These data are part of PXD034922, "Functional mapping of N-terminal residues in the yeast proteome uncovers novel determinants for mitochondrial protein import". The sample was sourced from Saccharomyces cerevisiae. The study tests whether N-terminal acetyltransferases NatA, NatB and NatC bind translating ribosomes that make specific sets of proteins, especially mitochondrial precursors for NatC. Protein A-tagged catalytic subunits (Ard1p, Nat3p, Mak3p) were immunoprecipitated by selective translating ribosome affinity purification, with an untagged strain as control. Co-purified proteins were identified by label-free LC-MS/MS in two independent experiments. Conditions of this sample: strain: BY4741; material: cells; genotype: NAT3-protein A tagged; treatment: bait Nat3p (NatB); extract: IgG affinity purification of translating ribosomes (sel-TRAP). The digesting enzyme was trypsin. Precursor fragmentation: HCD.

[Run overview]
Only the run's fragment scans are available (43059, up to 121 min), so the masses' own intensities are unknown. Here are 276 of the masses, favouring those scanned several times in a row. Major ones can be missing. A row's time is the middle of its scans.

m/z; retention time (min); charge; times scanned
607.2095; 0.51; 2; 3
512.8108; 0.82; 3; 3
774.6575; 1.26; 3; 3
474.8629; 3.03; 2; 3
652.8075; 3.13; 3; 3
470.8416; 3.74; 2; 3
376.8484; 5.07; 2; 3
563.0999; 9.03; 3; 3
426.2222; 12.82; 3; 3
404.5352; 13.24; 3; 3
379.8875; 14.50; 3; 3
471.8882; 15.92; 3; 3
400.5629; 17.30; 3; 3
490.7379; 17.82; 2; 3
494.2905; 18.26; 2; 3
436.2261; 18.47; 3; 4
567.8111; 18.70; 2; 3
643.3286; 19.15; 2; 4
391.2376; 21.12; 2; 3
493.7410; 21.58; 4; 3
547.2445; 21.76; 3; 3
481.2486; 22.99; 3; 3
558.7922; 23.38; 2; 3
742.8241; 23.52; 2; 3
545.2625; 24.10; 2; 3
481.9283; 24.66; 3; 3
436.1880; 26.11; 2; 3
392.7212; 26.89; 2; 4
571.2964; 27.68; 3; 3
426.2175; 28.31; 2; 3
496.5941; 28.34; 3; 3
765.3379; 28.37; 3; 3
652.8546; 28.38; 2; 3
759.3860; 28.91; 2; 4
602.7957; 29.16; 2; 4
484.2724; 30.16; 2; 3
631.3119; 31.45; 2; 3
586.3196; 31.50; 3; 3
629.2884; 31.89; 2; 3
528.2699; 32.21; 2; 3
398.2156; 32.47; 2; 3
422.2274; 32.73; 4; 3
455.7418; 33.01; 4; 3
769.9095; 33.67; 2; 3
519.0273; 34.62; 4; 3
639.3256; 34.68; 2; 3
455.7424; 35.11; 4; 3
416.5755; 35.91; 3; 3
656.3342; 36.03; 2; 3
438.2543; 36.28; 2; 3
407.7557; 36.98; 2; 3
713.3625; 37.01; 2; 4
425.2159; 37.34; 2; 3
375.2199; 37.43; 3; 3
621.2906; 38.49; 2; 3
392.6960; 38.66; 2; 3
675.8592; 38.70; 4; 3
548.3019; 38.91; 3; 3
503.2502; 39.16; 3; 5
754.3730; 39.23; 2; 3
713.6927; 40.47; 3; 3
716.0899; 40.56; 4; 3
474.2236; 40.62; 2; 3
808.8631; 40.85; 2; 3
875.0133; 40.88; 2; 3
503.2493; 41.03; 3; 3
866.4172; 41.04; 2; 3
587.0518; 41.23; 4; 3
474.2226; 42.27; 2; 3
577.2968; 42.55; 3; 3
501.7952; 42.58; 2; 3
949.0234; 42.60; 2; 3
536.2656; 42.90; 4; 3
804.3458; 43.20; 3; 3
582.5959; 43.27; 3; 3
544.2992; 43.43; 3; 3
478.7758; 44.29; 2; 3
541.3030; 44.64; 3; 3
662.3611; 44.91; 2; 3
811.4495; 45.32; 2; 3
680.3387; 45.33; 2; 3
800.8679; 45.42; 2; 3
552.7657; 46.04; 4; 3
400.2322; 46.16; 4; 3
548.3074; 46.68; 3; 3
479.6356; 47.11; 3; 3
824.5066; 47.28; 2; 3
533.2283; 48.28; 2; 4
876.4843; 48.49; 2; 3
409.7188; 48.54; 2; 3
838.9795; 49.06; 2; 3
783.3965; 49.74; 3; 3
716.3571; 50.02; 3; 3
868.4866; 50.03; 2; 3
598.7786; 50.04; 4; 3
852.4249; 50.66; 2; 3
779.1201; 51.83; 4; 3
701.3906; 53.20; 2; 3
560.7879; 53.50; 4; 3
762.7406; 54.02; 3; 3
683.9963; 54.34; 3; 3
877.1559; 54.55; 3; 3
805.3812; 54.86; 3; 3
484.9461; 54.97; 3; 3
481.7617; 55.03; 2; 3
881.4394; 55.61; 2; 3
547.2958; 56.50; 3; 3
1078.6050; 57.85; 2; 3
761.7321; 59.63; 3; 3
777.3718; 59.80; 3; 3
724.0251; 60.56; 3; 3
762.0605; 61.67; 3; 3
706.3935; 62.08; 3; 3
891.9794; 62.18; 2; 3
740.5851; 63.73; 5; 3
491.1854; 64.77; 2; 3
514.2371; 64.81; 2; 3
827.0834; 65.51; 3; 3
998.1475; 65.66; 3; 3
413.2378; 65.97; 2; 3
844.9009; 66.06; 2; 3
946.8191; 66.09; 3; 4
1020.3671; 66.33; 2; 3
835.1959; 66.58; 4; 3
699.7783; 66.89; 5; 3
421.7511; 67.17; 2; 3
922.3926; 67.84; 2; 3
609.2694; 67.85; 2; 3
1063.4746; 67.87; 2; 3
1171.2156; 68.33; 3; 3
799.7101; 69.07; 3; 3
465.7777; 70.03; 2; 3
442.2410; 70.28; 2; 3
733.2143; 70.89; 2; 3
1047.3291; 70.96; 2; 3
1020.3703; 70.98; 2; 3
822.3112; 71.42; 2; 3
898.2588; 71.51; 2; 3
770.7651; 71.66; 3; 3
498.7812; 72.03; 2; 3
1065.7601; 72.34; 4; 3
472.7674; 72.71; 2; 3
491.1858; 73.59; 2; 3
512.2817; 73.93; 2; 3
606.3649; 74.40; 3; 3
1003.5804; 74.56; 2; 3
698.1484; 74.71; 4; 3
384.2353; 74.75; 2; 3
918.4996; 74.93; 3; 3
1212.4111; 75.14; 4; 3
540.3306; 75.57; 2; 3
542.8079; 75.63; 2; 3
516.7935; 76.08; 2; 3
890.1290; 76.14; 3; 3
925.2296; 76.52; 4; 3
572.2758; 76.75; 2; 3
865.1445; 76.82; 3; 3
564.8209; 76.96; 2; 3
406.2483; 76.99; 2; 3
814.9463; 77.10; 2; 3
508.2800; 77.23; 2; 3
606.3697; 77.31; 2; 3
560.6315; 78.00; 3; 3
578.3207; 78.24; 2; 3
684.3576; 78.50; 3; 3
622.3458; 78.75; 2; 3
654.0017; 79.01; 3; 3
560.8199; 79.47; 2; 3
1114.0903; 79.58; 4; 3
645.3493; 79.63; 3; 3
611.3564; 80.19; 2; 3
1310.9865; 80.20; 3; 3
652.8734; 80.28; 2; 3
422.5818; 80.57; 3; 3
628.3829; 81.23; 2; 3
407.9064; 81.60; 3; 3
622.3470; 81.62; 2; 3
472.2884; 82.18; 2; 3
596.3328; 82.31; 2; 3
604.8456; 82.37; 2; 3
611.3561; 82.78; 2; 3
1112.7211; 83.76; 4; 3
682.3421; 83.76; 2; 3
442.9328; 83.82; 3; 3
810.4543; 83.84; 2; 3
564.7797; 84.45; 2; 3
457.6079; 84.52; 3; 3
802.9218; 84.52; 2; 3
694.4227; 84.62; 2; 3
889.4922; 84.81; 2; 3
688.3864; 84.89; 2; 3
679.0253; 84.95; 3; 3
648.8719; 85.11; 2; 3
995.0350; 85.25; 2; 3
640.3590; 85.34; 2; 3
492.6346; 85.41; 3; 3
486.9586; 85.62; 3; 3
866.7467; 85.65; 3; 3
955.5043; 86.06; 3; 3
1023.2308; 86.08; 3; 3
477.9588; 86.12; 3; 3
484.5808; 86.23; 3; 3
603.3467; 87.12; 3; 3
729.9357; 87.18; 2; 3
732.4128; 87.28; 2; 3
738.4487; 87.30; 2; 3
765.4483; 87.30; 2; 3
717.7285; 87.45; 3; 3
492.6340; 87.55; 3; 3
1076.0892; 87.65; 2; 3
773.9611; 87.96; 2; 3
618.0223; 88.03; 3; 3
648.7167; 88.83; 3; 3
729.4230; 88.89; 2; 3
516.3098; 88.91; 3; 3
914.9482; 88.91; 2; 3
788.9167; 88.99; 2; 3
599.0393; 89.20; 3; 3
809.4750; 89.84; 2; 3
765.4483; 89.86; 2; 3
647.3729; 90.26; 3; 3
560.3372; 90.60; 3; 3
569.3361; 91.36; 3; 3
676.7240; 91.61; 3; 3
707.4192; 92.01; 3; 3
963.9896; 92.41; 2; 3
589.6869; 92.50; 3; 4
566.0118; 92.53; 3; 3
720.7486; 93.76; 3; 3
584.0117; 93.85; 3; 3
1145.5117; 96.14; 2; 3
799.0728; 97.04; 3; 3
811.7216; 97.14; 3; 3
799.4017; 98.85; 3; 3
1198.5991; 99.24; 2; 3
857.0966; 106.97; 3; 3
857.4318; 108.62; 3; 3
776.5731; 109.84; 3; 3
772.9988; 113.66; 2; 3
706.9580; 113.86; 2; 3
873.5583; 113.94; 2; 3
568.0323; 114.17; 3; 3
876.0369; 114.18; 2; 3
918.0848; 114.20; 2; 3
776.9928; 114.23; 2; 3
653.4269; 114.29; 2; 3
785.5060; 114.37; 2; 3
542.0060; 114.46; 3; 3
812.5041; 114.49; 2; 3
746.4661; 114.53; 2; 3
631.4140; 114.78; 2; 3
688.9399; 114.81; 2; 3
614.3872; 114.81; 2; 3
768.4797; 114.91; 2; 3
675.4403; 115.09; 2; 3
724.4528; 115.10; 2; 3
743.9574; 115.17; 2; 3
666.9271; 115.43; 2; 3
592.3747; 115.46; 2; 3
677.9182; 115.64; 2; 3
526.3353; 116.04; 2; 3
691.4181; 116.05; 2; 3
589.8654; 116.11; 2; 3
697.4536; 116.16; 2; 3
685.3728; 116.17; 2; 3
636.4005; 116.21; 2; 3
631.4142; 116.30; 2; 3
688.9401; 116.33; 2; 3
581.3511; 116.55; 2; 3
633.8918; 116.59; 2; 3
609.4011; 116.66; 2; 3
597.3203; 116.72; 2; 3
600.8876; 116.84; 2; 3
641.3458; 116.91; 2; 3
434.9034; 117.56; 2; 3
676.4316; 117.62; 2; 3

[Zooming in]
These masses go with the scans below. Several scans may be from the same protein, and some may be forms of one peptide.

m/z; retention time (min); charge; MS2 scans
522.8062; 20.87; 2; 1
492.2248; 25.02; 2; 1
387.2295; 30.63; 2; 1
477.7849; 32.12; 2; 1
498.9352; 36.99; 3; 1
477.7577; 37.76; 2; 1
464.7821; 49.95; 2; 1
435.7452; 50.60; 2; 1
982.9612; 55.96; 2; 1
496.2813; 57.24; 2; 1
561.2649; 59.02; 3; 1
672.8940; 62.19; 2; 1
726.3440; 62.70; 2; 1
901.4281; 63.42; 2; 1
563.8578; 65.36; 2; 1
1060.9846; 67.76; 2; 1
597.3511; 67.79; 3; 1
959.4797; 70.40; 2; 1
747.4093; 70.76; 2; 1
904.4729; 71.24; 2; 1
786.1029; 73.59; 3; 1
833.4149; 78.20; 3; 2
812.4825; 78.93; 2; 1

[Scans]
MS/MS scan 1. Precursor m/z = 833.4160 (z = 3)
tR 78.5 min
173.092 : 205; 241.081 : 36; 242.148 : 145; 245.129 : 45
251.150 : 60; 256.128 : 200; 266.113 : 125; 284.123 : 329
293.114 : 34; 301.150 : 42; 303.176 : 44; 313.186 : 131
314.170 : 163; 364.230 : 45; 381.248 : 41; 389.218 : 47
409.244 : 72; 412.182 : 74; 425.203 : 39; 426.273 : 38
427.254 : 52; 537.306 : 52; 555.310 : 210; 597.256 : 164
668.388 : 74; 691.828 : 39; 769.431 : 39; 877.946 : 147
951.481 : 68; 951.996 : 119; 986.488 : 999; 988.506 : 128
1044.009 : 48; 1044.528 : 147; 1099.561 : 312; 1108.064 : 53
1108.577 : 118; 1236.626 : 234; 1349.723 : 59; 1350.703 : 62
Assignments: 303.176: y2 | 986.488: y8 | 1099.561: y9 | 1236.626: y10 | 1349.723: y11 | 877.946: y14++ | 951.481: y15++ | 1044.009: y17++ | 1108.064: y18++ | 284.123: b2 | 412.182: b3 | 597.256: b5 | 266.113: b2-H2O | 691.828: b11-NH3++ | 256.128: a2 | 251.150: internal LH | 293.114: internal YE | 364.230: internal ILH
Potential peptides: {"(+26.02)-EQQNAFYEILHLPNLTEEQR": 0.40, "other": 0.60}
Source protein: Immunoglobulin G-binding protein A (spa, P38507, Staphylococcus aureus), a common contaminant, if the peptide is right

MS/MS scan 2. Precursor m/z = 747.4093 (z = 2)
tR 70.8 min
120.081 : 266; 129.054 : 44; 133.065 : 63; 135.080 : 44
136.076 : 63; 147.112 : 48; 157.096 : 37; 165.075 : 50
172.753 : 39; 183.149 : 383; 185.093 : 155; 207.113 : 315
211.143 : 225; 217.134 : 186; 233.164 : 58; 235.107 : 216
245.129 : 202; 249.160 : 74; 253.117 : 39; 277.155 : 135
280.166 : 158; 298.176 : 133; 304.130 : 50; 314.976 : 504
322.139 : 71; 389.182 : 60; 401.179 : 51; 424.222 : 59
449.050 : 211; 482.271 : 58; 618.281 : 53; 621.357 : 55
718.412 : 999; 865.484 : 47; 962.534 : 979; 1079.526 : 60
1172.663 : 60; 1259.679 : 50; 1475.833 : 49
Assignments: 147.112: y1 | 621.357: y5 | 718.412: y6 | 865.484: y7 | 962.534: y8 | 1172.663: y10 | 235.107: b2 | 322.139: b3 | 304.130: b3-H2O | 401.179: b4-H2O | 207.113: a2 | 157.096: internal SP-CO | 183.149: internal PI-CO | 185.093: internal SP | 211.143: internal PI | 217.134: internal PF-CO | 245.129: internal PF | 280.166: internal SPI-H2O | 298.176: internal SPI | 120.081: imm F | 136.076: imm Y
Potential peptides: {"SFSPIPFPPLTYK": 0.99}
Source protein: Pre-mRNA-splicing factor 8 (PRP8, P33334)

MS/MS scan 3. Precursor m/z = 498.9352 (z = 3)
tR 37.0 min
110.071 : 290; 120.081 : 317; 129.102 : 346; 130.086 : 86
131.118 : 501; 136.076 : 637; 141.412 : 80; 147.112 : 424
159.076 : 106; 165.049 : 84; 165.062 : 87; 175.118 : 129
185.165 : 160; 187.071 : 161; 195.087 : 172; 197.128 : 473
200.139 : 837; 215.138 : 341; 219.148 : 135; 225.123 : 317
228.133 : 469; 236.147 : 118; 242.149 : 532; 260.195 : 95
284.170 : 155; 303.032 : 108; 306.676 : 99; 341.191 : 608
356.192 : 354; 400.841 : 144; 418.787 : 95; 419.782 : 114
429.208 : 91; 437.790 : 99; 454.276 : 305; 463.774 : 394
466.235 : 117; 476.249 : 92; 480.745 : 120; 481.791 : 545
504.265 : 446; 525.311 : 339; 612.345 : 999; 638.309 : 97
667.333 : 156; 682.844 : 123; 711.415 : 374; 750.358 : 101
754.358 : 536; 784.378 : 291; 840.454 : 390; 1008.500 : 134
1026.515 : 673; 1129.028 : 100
Assignments: 147.112: y1 | 284.170: y2 | 341.191: y3 | 454.276: y4 | 525.311: y5 | 612.345: y6 | 306.676: y6++ | 711.415: y7 | 840.454: y8 | 1026.515: y10 | 242.149: b2 | 356.192: b3 | 784.378: b7 | 129.102: y1-H2O | 130.086: y1-NH3 | 476.249: y9-H2O++ | 1008.500: y10-H2O | 682.844: y13-NH3++ | 225.123: b2-NH3 | 638.309: b6-NH3 | 159.076: internal SA | 187.071: internal GE | 195.087: internal GH | 200.139: internal NL-CO | 228.133: internal NL | 110.071: imm H
Potential peptides: {"IQNLGEEVSAIGHK": 0.99}
Source protein: Maintenance of telomere capping protein 5 (MTC5, Q03897)

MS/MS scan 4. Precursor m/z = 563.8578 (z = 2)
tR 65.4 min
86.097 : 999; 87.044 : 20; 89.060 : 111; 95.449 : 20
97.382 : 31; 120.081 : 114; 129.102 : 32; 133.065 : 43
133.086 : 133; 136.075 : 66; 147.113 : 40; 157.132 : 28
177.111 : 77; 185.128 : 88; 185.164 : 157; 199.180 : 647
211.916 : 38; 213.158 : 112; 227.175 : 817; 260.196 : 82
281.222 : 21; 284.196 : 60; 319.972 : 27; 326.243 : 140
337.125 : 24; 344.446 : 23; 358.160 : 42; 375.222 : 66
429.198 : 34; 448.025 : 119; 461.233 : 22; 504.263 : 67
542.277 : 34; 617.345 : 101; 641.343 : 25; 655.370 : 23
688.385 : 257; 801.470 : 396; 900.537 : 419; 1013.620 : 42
Assignments: 147.113: y1 | 260.196: y2 | 375.222: y3 | 504.263: y4 | 617.345: y5 | 688.385: y6 | 801.470: y7 | 900.537: y8 | 1013.620: y9 | 227.175: b2 | 326.243: b3 | 129.102: y1-H2O | 199.180: a2 | 157.132: internal LA-CO | 185.128: internal LA | 185.164: internal LV-CO | 213.158: internal LV | 284.196: internal VLA | 358.160: internal LED | 429.198: internal ALED | 86.097: imm L/I
Potential peptides: {"ILVLALEDLK": 0.99}
Source protein: Pre-mRNA-splicing factor 8 (PRP8, P33334)

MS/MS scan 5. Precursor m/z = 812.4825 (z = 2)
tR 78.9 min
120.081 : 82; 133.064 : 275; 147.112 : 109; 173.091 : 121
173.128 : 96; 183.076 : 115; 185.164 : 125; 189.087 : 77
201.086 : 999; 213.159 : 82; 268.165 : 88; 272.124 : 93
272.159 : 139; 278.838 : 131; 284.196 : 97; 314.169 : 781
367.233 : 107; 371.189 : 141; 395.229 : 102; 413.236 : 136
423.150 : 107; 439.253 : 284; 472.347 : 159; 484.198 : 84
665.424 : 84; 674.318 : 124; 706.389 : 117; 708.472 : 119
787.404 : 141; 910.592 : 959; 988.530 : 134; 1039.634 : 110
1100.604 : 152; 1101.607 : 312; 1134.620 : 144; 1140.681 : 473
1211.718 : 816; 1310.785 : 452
Assignments: 147.112: y1 | 472.347: y4 | 910.592: y8 | 1039.634: y9 | 1140.681: y10 | 1211.718: y11 | 1310.785: y12 | 201.086: b2 | 314.169: b3 | 413.236: b4 | 183.076: b2-H2O | 395.229: b4-H2O | 173.091: a2 | 185.164: internal IV-CO | 213.159: internal IV | 272.159: internal VAT | 284.196: internal AIV | 439.253: internal PLLD | 665.424: internal PLLDIL
Potential peptides: {"EAIVATEPLLDILVK": 0.99}
Source protein: Pre-mRNA-splicing factor 8 (PRP8, P33334)

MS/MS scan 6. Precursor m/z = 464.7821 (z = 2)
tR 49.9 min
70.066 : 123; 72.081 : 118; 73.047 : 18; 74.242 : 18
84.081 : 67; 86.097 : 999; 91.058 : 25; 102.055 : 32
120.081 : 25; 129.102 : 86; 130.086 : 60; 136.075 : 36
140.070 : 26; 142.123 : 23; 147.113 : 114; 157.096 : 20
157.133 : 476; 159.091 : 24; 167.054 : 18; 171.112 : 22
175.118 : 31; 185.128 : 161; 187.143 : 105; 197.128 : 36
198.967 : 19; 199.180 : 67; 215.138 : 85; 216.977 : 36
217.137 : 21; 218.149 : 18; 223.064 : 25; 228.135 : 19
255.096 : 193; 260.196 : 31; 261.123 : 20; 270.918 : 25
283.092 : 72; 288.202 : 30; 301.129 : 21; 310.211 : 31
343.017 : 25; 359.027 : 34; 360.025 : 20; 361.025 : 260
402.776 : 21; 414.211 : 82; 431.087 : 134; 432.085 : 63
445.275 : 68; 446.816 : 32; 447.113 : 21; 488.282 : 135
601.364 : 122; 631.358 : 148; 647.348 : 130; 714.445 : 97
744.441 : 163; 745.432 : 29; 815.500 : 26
Assignments: 147.113: y1 | 218.149: y2 | 445.275: y4 | 631.358: y5 | 744.441: y6 | 185.128: b2 | 129.102: y1-H2O | 130.086: y1-NH3 | 157.133: a2 | 228.135: internal NL | 301.129: internal WN | 414.211: internal IWN | 84.081: imm K-NH3 | 86.097: imm L/I | 159.091: imm W
Potential peptides: {"AIIWNLAK": 0.90}
Source protein: Maintenance of telomere capping protein 5 (MTC5, Q03897)

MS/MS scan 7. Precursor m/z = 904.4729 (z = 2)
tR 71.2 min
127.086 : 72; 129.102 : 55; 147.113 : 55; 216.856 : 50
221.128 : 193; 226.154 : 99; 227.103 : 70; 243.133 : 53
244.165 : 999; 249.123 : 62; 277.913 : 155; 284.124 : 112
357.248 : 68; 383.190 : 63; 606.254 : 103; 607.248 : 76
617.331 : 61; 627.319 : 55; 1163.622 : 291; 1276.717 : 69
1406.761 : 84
Assignments: 147.113: y1 | 244.165: y2 | 357.248: y3 | 1163.622: y10 | 249.123: b2 | 129.102: y1-H2O | 226.154: y2-H2O | 627.319: b6-H2O | 221.128: a2 | 227.103: internal PE | 243.133: internal EL | 284.124: internal GPE
Potential peptides: {"TFGPELGNNNIFFIPK": 0.90}
Source protein: mRNA cleavage and polyadenylation factor CLP1 (CLP1, Q08685)

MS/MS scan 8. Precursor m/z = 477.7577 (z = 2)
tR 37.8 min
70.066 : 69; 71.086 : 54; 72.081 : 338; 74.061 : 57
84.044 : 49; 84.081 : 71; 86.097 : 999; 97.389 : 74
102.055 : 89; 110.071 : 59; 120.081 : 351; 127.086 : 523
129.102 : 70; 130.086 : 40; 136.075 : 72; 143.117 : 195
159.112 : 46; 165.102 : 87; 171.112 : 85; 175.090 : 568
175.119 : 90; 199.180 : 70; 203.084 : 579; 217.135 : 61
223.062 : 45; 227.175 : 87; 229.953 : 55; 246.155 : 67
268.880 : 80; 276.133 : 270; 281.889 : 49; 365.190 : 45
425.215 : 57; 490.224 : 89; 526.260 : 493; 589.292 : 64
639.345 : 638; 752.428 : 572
Assignments: 175.119: y1 | 425.215: y3 | 526.260: y4 | 639.345: y5 | 752.428: y6 | 203.084: b2 | 175.090: a2 | 199.180: internal IL-CO | 227.175: internal IL | 74.061: imm T | 86.097: imm L/I | 136.075: imm Y
Potential peptides: {"AMILTSYR": 0.99}
Source protein: mRNA cleavage and polyadenylation factor CLP1 (CLP1, Q08685)

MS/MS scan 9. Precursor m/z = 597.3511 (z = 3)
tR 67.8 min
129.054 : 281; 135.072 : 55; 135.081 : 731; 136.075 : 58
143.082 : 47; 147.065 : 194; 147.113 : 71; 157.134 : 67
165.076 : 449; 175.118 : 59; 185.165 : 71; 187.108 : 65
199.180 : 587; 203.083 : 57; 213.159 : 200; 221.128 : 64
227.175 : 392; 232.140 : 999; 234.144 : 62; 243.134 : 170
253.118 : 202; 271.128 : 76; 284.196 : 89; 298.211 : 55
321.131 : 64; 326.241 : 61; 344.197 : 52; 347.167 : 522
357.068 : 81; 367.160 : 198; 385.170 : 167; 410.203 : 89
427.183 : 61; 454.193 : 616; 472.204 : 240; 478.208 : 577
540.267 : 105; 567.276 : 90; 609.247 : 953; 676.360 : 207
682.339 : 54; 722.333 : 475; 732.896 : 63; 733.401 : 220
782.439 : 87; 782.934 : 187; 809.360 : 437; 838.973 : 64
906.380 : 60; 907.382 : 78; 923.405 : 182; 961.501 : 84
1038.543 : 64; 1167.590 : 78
Relative to scan 4, this peptide measures about 663.33 Da heavier. Shared peaks include scan 4's b2, b3 and y1. Moved by the same mass: that scan's y3 to 1038.543 (y9 here), y4 to 1167.590 (y10 here).
Assignments: 147.113: y1 | 234.144: y2 | 682.339: y6 | 1038.543: y9 | 1167.590: y10 | 676.360: y12++ | 732.896: y13++ | 782.439: y14++ | 838.973: y15++ | 227.175: b2 | 326.241: b3 | 199.180: a2 | 136.075: imm Y
Potential peptides: {"ILVLALEDLKDVYASK": 0.99}
Source protein: Pre-mRNA-splicing factor 8 (PRP8, P33334)

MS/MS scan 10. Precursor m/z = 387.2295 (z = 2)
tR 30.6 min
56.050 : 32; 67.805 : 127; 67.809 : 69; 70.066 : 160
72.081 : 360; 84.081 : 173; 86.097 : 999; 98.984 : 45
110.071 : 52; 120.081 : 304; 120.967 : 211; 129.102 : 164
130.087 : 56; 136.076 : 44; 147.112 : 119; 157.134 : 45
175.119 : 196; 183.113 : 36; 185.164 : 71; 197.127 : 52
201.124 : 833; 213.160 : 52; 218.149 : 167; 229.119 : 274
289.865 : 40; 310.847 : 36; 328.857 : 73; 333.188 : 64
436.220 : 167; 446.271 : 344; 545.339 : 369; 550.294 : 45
Assignments: 175.119: y1 | 333.188: y3 | 446.271: y4 | 545.339: y5 | 229.119: b2 | 201.124: a2 | 185.164: internal IV-CO | 213.160: internal IV | 72.081: imm V | 86.097: imm L/I
Potential peptides: {"DIVLASR": 0.90}
Source protein: Maintenance of telomere capping protein 5 (MTC5, Q03897)

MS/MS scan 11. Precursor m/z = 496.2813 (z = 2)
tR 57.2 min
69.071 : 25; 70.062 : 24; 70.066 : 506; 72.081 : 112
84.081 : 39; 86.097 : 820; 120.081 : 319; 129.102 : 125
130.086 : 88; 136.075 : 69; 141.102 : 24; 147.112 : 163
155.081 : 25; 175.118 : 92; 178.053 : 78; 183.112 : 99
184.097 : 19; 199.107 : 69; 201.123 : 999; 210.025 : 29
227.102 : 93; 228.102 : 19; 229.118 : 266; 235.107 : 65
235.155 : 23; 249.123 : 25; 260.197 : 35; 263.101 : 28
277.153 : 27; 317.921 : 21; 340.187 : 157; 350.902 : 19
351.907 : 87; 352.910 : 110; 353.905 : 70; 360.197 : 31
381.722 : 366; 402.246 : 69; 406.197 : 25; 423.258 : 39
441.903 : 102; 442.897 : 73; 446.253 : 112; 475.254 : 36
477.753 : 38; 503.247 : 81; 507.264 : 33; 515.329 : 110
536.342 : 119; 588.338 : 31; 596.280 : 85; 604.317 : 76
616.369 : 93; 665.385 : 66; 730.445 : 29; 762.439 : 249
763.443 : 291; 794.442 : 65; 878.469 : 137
Assignments: 175.118: y1 | 402.246: y3 | 515.329: y4 | 616.369: y5 | 763.443: y6 | 878.469: y7 | 229.118: b2 | 201.123: a2 | 235.107: internal DF-CO | 249.123: internal FT | 263.101: internal DF | 86.097: imm L/I | 120.081: imm F
Potential peptides: {"IDFTLLNR": 0.95}
Source protein: Pre-mRNA-splicing factor 8 (PRP8, P33334)
Probably mixed in: DLPELYLK, charge 2, m/z 495.78; its peaks: 147.112: y1 | 260.197: y2 | 423.258: y3 | 536.342: y4 | 665.385: y5 | 762.439: y6

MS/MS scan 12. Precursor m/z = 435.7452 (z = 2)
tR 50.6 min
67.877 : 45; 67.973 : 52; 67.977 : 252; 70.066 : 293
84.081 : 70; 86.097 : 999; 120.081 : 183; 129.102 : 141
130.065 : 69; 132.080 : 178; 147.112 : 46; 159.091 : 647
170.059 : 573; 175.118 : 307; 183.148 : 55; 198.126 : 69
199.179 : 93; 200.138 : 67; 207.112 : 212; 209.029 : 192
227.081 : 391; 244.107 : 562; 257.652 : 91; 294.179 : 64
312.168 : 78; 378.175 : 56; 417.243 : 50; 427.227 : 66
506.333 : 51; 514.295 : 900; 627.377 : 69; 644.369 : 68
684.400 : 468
Assignments: 175.118: y1 | 417.243: y3 | 514.295: y4 | 257.652: y4++ | 627.377: y5 | 684.400: y6 | 244.107: b2 | 427.227: p-NH3++ | 70.066: imm P | 86.097: imm L/I | 159.091: imm W
Potential peptides: {"WGLPLER": 0.99}
Source protein: Maintenance of telomere capping protein 5 (MTC5, Q03897)

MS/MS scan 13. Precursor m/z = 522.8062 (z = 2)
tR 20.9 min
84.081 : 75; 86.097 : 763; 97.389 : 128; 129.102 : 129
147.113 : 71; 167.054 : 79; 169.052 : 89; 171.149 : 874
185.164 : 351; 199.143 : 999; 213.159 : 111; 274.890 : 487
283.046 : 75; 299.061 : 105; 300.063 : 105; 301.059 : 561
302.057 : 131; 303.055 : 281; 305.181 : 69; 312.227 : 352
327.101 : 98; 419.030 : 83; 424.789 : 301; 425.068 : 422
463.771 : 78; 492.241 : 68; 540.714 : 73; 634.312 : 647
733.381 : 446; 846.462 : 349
Assignments: 147.113: y1 | 305.181: y3 | 634.312: y7 | 733.381: y8 | 846.462: y9 | 199.143: b2 | 312.227: b3 | 129.102: y1-H2O | 171.149: a2 | 185.164: internal VI-CO | 213.159: internal VI | 84.081: imm K-NH3 | 86.097: imm L/I
Potential peptides: {"VVIVGGSQTGK": 0.99}
Source protein: mRNA cleavage and polyadenylation factor CLP1 (CLP1, Q08685)

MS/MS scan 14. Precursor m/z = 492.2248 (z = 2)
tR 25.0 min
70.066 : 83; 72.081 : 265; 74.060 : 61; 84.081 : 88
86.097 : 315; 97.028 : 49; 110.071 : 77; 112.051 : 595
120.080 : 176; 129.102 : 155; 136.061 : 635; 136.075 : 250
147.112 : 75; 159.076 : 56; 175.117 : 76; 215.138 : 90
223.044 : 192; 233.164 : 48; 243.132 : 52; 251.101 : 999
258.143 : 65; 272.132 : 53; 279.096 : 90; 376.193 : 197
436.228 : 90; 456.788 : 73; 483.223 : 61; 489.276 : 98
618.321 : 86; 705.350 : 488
Assignments: 175.117: y1 | 376.193: y3 | 489.276: y4 | 618.321: y5 | 705.350: y6 | 279.096: b2 | 272.132: y2-NH3 | 251.101: a2 | 483.223: p-H2O++ | 215.138: internal EL-CO | 243.132: internal EL | 86.097: imm L/I | 136.075: imm Y
Potential peptides: {"DYSELSNR": 0.99}
Source protein: SWI5-dependent HO expression protein 3 (SHE3, P38272)

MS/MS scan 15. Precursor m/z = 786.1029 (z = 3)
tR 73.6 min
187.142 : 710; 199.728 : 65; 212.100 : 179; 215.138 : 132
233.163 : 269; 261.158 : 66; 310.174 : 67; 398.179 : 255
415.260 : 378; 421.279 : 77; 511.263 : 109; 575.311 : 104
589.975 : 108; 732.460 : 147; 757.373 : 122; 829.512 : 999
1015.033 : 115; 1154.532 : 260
Assignments: 310.174: y2 | 732.460: y6 | 829.512: y7 | 415.260: y7++ | 261.158: b2 | 233.163: a2 | 212.100: internal PN | 398.179: internal PNW | 421.279: internal IPPL | 511.263: internal PNWI
Potential peptides: {"LFPNWIKPSDSEIPPLLVYK": 0.60, "other": 0.40}
Source protein: Pre-mRNA-splicing factor 8 (PRP8, P33334), if the peptide is right

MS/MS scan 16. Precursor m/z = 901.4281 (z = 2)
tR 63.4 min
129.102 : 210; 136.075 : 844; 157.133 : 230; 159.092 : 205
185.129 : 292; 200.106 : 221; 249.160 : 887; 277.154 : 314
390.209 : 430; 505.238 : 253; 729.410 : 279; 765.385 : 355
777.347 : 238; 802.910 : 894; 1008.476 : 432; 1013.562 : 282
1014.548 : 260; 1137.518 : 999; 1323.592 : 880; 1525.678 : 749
Assignments: 390.209: y3 | 505.238: y4 | 765.385: y6 | 1008.476: y8 | 1137.518: y9 | 1323.592: y10 | 1525.678: y12 | 277.154: b2 | 249.160: a2 | 136.075: imm Y | 159.092: imm W
Potential peptides: {"YITTWENEFLDSQR": 0.90}
Source protein: Pre-mRNA-splicing factor 8 (PRP8, P33334)

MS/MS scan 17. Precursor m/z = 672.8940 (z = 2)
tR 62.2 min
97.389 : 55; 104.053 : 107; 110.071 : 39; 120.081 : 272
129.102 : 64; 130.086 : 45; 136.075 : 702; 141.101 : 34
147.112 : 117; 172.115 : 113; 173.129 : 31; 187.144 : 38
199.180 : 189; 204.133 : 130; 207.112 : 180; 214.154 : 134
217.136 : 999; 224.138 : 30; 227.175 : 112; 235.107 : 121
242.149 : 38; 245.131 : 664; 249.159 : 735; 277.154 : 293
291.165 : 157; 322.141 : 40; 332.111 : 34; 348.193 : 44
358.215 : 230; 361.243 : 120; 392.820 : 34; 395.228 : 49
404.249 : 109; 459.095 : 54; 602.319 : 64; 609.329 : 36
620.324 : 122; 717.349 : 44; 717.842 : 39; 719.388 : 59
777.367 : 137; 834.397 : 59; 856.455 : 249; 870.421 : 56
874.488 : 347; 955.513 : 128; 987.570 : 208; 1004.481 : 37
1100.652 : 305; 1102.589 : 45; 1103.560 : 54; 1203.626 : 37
Assignments: 147.112: y1 | 361.243: y3 | 874.488: y8 | 987.570: y9 | 1100.652: y10 | 245.131: b2 | 358.215: b3 | 129.102: y1-H2O | 130.086: y1-NH3 | 217.136: a2 | 104.053: imm M
Potential peptides: {"MILLSDPTITIK": 0.90}
Source protein: Pre-mRNA-splicing factor 8 (PRP8, P33334)

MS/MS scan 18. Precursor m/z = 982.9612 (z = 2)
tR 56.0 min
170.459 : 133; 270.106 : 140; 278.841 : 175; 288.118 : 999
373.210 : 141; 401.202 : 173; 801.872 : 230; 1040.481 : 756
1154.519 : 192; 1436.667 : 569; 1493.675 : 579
Assignments: 1040.481: y8 | 1154.519: y9 | 1436.667: y12 | 1493.675: y13 | 288.118: b3 | 401.202: b4 | 270.106: b3-H2O
Potential peptides: {"ATDLAGPANNPNEFMQFK": 0.90}
Source protein: Pre-mRNA-splicing factor 8 (PRP8, P33334)

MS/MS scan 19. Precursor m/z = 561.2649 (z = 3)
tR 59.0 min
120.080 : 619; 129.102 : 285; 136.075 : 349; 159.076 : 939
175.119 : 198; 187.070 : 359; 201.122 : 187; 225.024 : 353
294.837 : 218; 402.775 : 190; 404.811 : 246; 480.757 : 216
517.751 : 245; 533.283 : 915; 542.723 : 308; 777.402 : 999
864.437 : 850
Assignments: 175.119: y1 | 533.283: y4 | 777.402: y6 | 864.437: y7 | 187.070: b2 | 159.076: a2 | 201.122: internal SL | 120.080: imm F | 136.075: imm Y
Potential peptides: {"DAMSLYHSPFPFNR": 0.90}
Source protein: Pre-mRNA-splicing factor 8 (PRP8, P33334)

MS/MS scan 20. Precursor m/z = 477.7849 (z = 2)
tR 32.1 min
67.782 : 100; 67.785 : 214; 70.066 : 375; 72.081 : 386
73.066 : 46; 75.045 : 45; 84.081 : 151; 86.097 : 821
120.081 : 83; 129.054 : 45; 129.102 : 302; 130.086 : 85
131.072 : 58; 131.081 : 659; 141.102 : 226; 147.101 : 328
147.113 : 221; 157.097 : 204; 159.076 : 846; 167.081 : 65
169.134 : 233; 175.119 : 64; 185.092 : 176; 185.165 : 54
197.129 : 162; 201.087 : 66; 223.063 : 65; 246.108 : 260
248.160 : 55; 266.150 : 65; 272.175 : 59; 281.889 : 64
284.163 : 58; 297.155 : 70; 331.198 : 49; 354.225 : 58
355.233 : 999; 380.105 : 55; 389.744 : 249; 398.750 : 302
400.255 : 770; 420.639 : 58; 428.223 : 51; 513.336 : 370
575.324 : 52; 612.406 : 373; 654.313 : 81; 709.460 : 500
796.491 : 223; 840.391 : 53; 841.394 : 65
Assignments: 147.113: y1 | 400.255: y4 | 513.336: y5 | 612.406: y6 | 709.460: y7 | 355.233: y7++ | 796.491: y8 | 398.750: y8++ | 159.076: b2 | 246.108: b3 | 129.102: y1-H2O | 130.086: y1-NH3 | 389.744: y8-H2O++ | 131.081: a2 | 157.097: internal GV | 167.081: internal SP-H2O | 169.134: internal PV-CO | 185.092: internal SP | 197.129: internal PV | 266.150: internal SPV-H2O | 284.163: internal SPV | 70.066: imm P | 72.081: imm V | 84.081: imm K-NH3 | 86.097: imm L/I
Potential peptides: {"SASPVLPGVK": 0.99}
Source protein: SWI5-dependent HO expression protein 3 (SHE3, P38272)

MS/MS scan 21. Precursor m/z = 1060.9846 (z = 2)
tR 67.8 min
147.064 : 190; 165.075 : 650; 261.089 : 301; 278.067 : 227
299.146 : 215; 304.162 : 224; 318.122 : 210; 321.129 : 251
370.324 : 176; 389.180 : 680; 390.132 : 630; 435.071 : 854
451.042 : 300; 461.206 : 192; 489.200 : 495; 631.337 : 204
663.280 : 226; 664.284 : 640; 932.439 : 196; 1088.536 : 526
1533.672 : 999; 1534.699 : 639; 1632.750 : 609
Assignments: 304.162: y2 | 631.337: y5 | 932.439: y7 | 1088.536: y9 | 1533.672: y13 | 1632.750: y14 | 261.089: b2 | 390.132: b3 | 489.200: b4 | 461.206: a4
Potential peptides: {"MEEVVSNDEGVWDLVDER": 0.90}
Source protein: Pre-mRNA-splicing factor 8 (PRP8, P33334)

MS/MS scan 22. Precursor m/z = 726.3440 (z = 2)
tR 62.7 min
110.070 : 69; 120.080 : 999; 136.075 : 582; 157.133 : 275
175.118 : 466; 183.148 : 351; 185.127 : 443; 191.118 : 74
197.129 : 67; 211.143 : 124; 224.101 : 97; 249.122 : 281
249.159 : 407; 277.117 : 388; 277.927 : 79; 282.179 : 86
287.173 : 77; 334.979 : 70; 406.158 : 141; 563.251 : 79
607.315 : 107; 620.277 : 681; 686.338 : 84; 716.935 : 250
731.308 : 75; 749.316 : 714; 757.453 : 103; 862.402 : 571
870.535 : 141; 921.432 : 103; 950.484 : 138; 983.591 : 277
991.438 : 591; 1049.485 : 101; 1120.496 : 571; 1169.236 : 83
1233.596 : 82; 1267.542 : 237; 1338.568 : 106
Assignments: 175.118: y1 | 563.251: y4 | 620.277: y5 | 749.316: y6 | 862.402: y7 | 991.438: y8 | 1120.496: y9 | 1267.542: y10 | 1338.568: y11 | 185.127: b2 | 731.308: y6-H2O | 157.133: a2 | 249.122: internal FE-CO | 277.117: internal FE | 406.158: internal FEE | 120.080: imm F
Potential peptides: {"LAFEELEGSWDR": 0.99}
Source protein: Pre-mRNA-splicing factor 8 (PRP8, P33334)

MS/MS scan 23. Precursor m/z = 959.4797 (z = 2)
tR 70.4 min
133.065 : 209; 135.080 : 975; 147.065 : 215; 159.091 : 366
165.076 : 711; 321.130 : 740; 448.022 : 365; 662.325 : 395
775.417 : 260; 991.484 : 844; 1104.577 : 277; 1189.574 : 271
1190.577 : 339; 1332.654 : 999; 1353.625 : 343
Assignments: 662.325: y5 | 775.417: y6 | 991.484: y8 | 1104.577: y9 | 1332.654: y11 | 159.091: imm W
Potential peptides: {"WTQGINNLSEIWDVSR": 0.90}
Source protein: Pre-mRNA-splicing factor 8 (PRP8, P33334)

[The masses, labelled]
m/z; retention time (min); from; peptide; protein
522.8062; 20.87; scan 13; VVIVGGSQTGK; CLP1
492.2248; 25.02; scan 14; DYSELSNR; SHE3
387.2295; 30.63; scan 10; DIVLASR; MTC5
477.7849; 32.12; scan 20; SASPVLPGVK; SHE3
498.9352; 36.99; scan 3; IQNLGEEVSAIGHK; MTC5
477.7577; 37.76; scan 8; AMILTSYR; CLP1
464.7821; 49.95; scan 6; AIIWNLAK; MTC5
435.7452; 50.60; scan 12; WGLPLER; MTC5
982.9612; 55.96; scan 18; ATDLAGPANNPNEFMQFK; PRP8
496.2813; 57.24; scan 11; IDFTLLNR; PRP8
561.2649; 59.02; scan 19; DAMSLYHSPFPFNR; PRP8
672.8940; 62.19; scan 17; MILLSDPTITIK; PRP8
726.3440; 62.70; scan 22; LAFEELEGSWDR; PRP8
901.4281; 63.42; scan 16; YITTWENEFLDSQR; PRP8
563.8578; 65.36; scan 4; ILVLALEDLK; PRP8
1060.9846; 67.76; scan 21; MEEVVSNDEGVWDLVDER; PRP8
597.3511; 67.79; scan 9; ILVLALEDLKDVYASK; PRP8
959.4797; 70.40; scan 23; WTQGINNLSEIWDVSR; PRP8
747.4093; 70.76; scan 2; SFSPIPFPPLTYK; PRP8
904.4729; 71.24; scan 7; TFGPELGNNNIFFIPK; CLP1
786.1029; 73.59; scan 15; LFPNWIKPSDSEIPPLLVYK (uncertain); PRP8, if the peptide is right
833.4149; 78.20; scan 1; (+26.02)-EQQNAFYEILHLPNLTEEQR (only a guess); spa of Staphylococcus aureus, a contaminant, if the peptide is right
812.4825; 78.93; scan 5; EAIVATEPLLDILVK; PRP8

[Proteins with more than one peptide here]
- Scans 2, 4, 5, 9, 11, 16, 17, 18, 19, 21, 22 and 23: 12 peptides of Pre-mRNA-splicing factor 8 (PRP8, P33334). These scans cover residues 475-488, 894-906, 911-926, 1028-1043, 1061-1068, 1131-1148, 1275-1292, 1348-1362, 1443-1456, 1475-1486 and 2024-2035 of its 2413 residues. Scan 15 may belong here too.
- Scans 3, 6, 10 and 12: 4 peptides of Maintenance of telomere capping protein 5 (MTC5, Q03897). These scans cover residues 38-44, 93-100, 427-440 and 1040-1046 of its 1148 residues.
- Scans 7, 8 and 13: 3 peptides of mRNA cleavage and polyadenylation factor CLP1 (CLP1, Q08685). These scans cover residues 126-136, 294-309 and 435-442 of its 445 residues.
- Scans 14 and 20: 2 peptides of SWI5-dependent HO expression protein 3 (SHE3, P38272). These scans cover residues 115-122 and 359-368 of its 425 residues.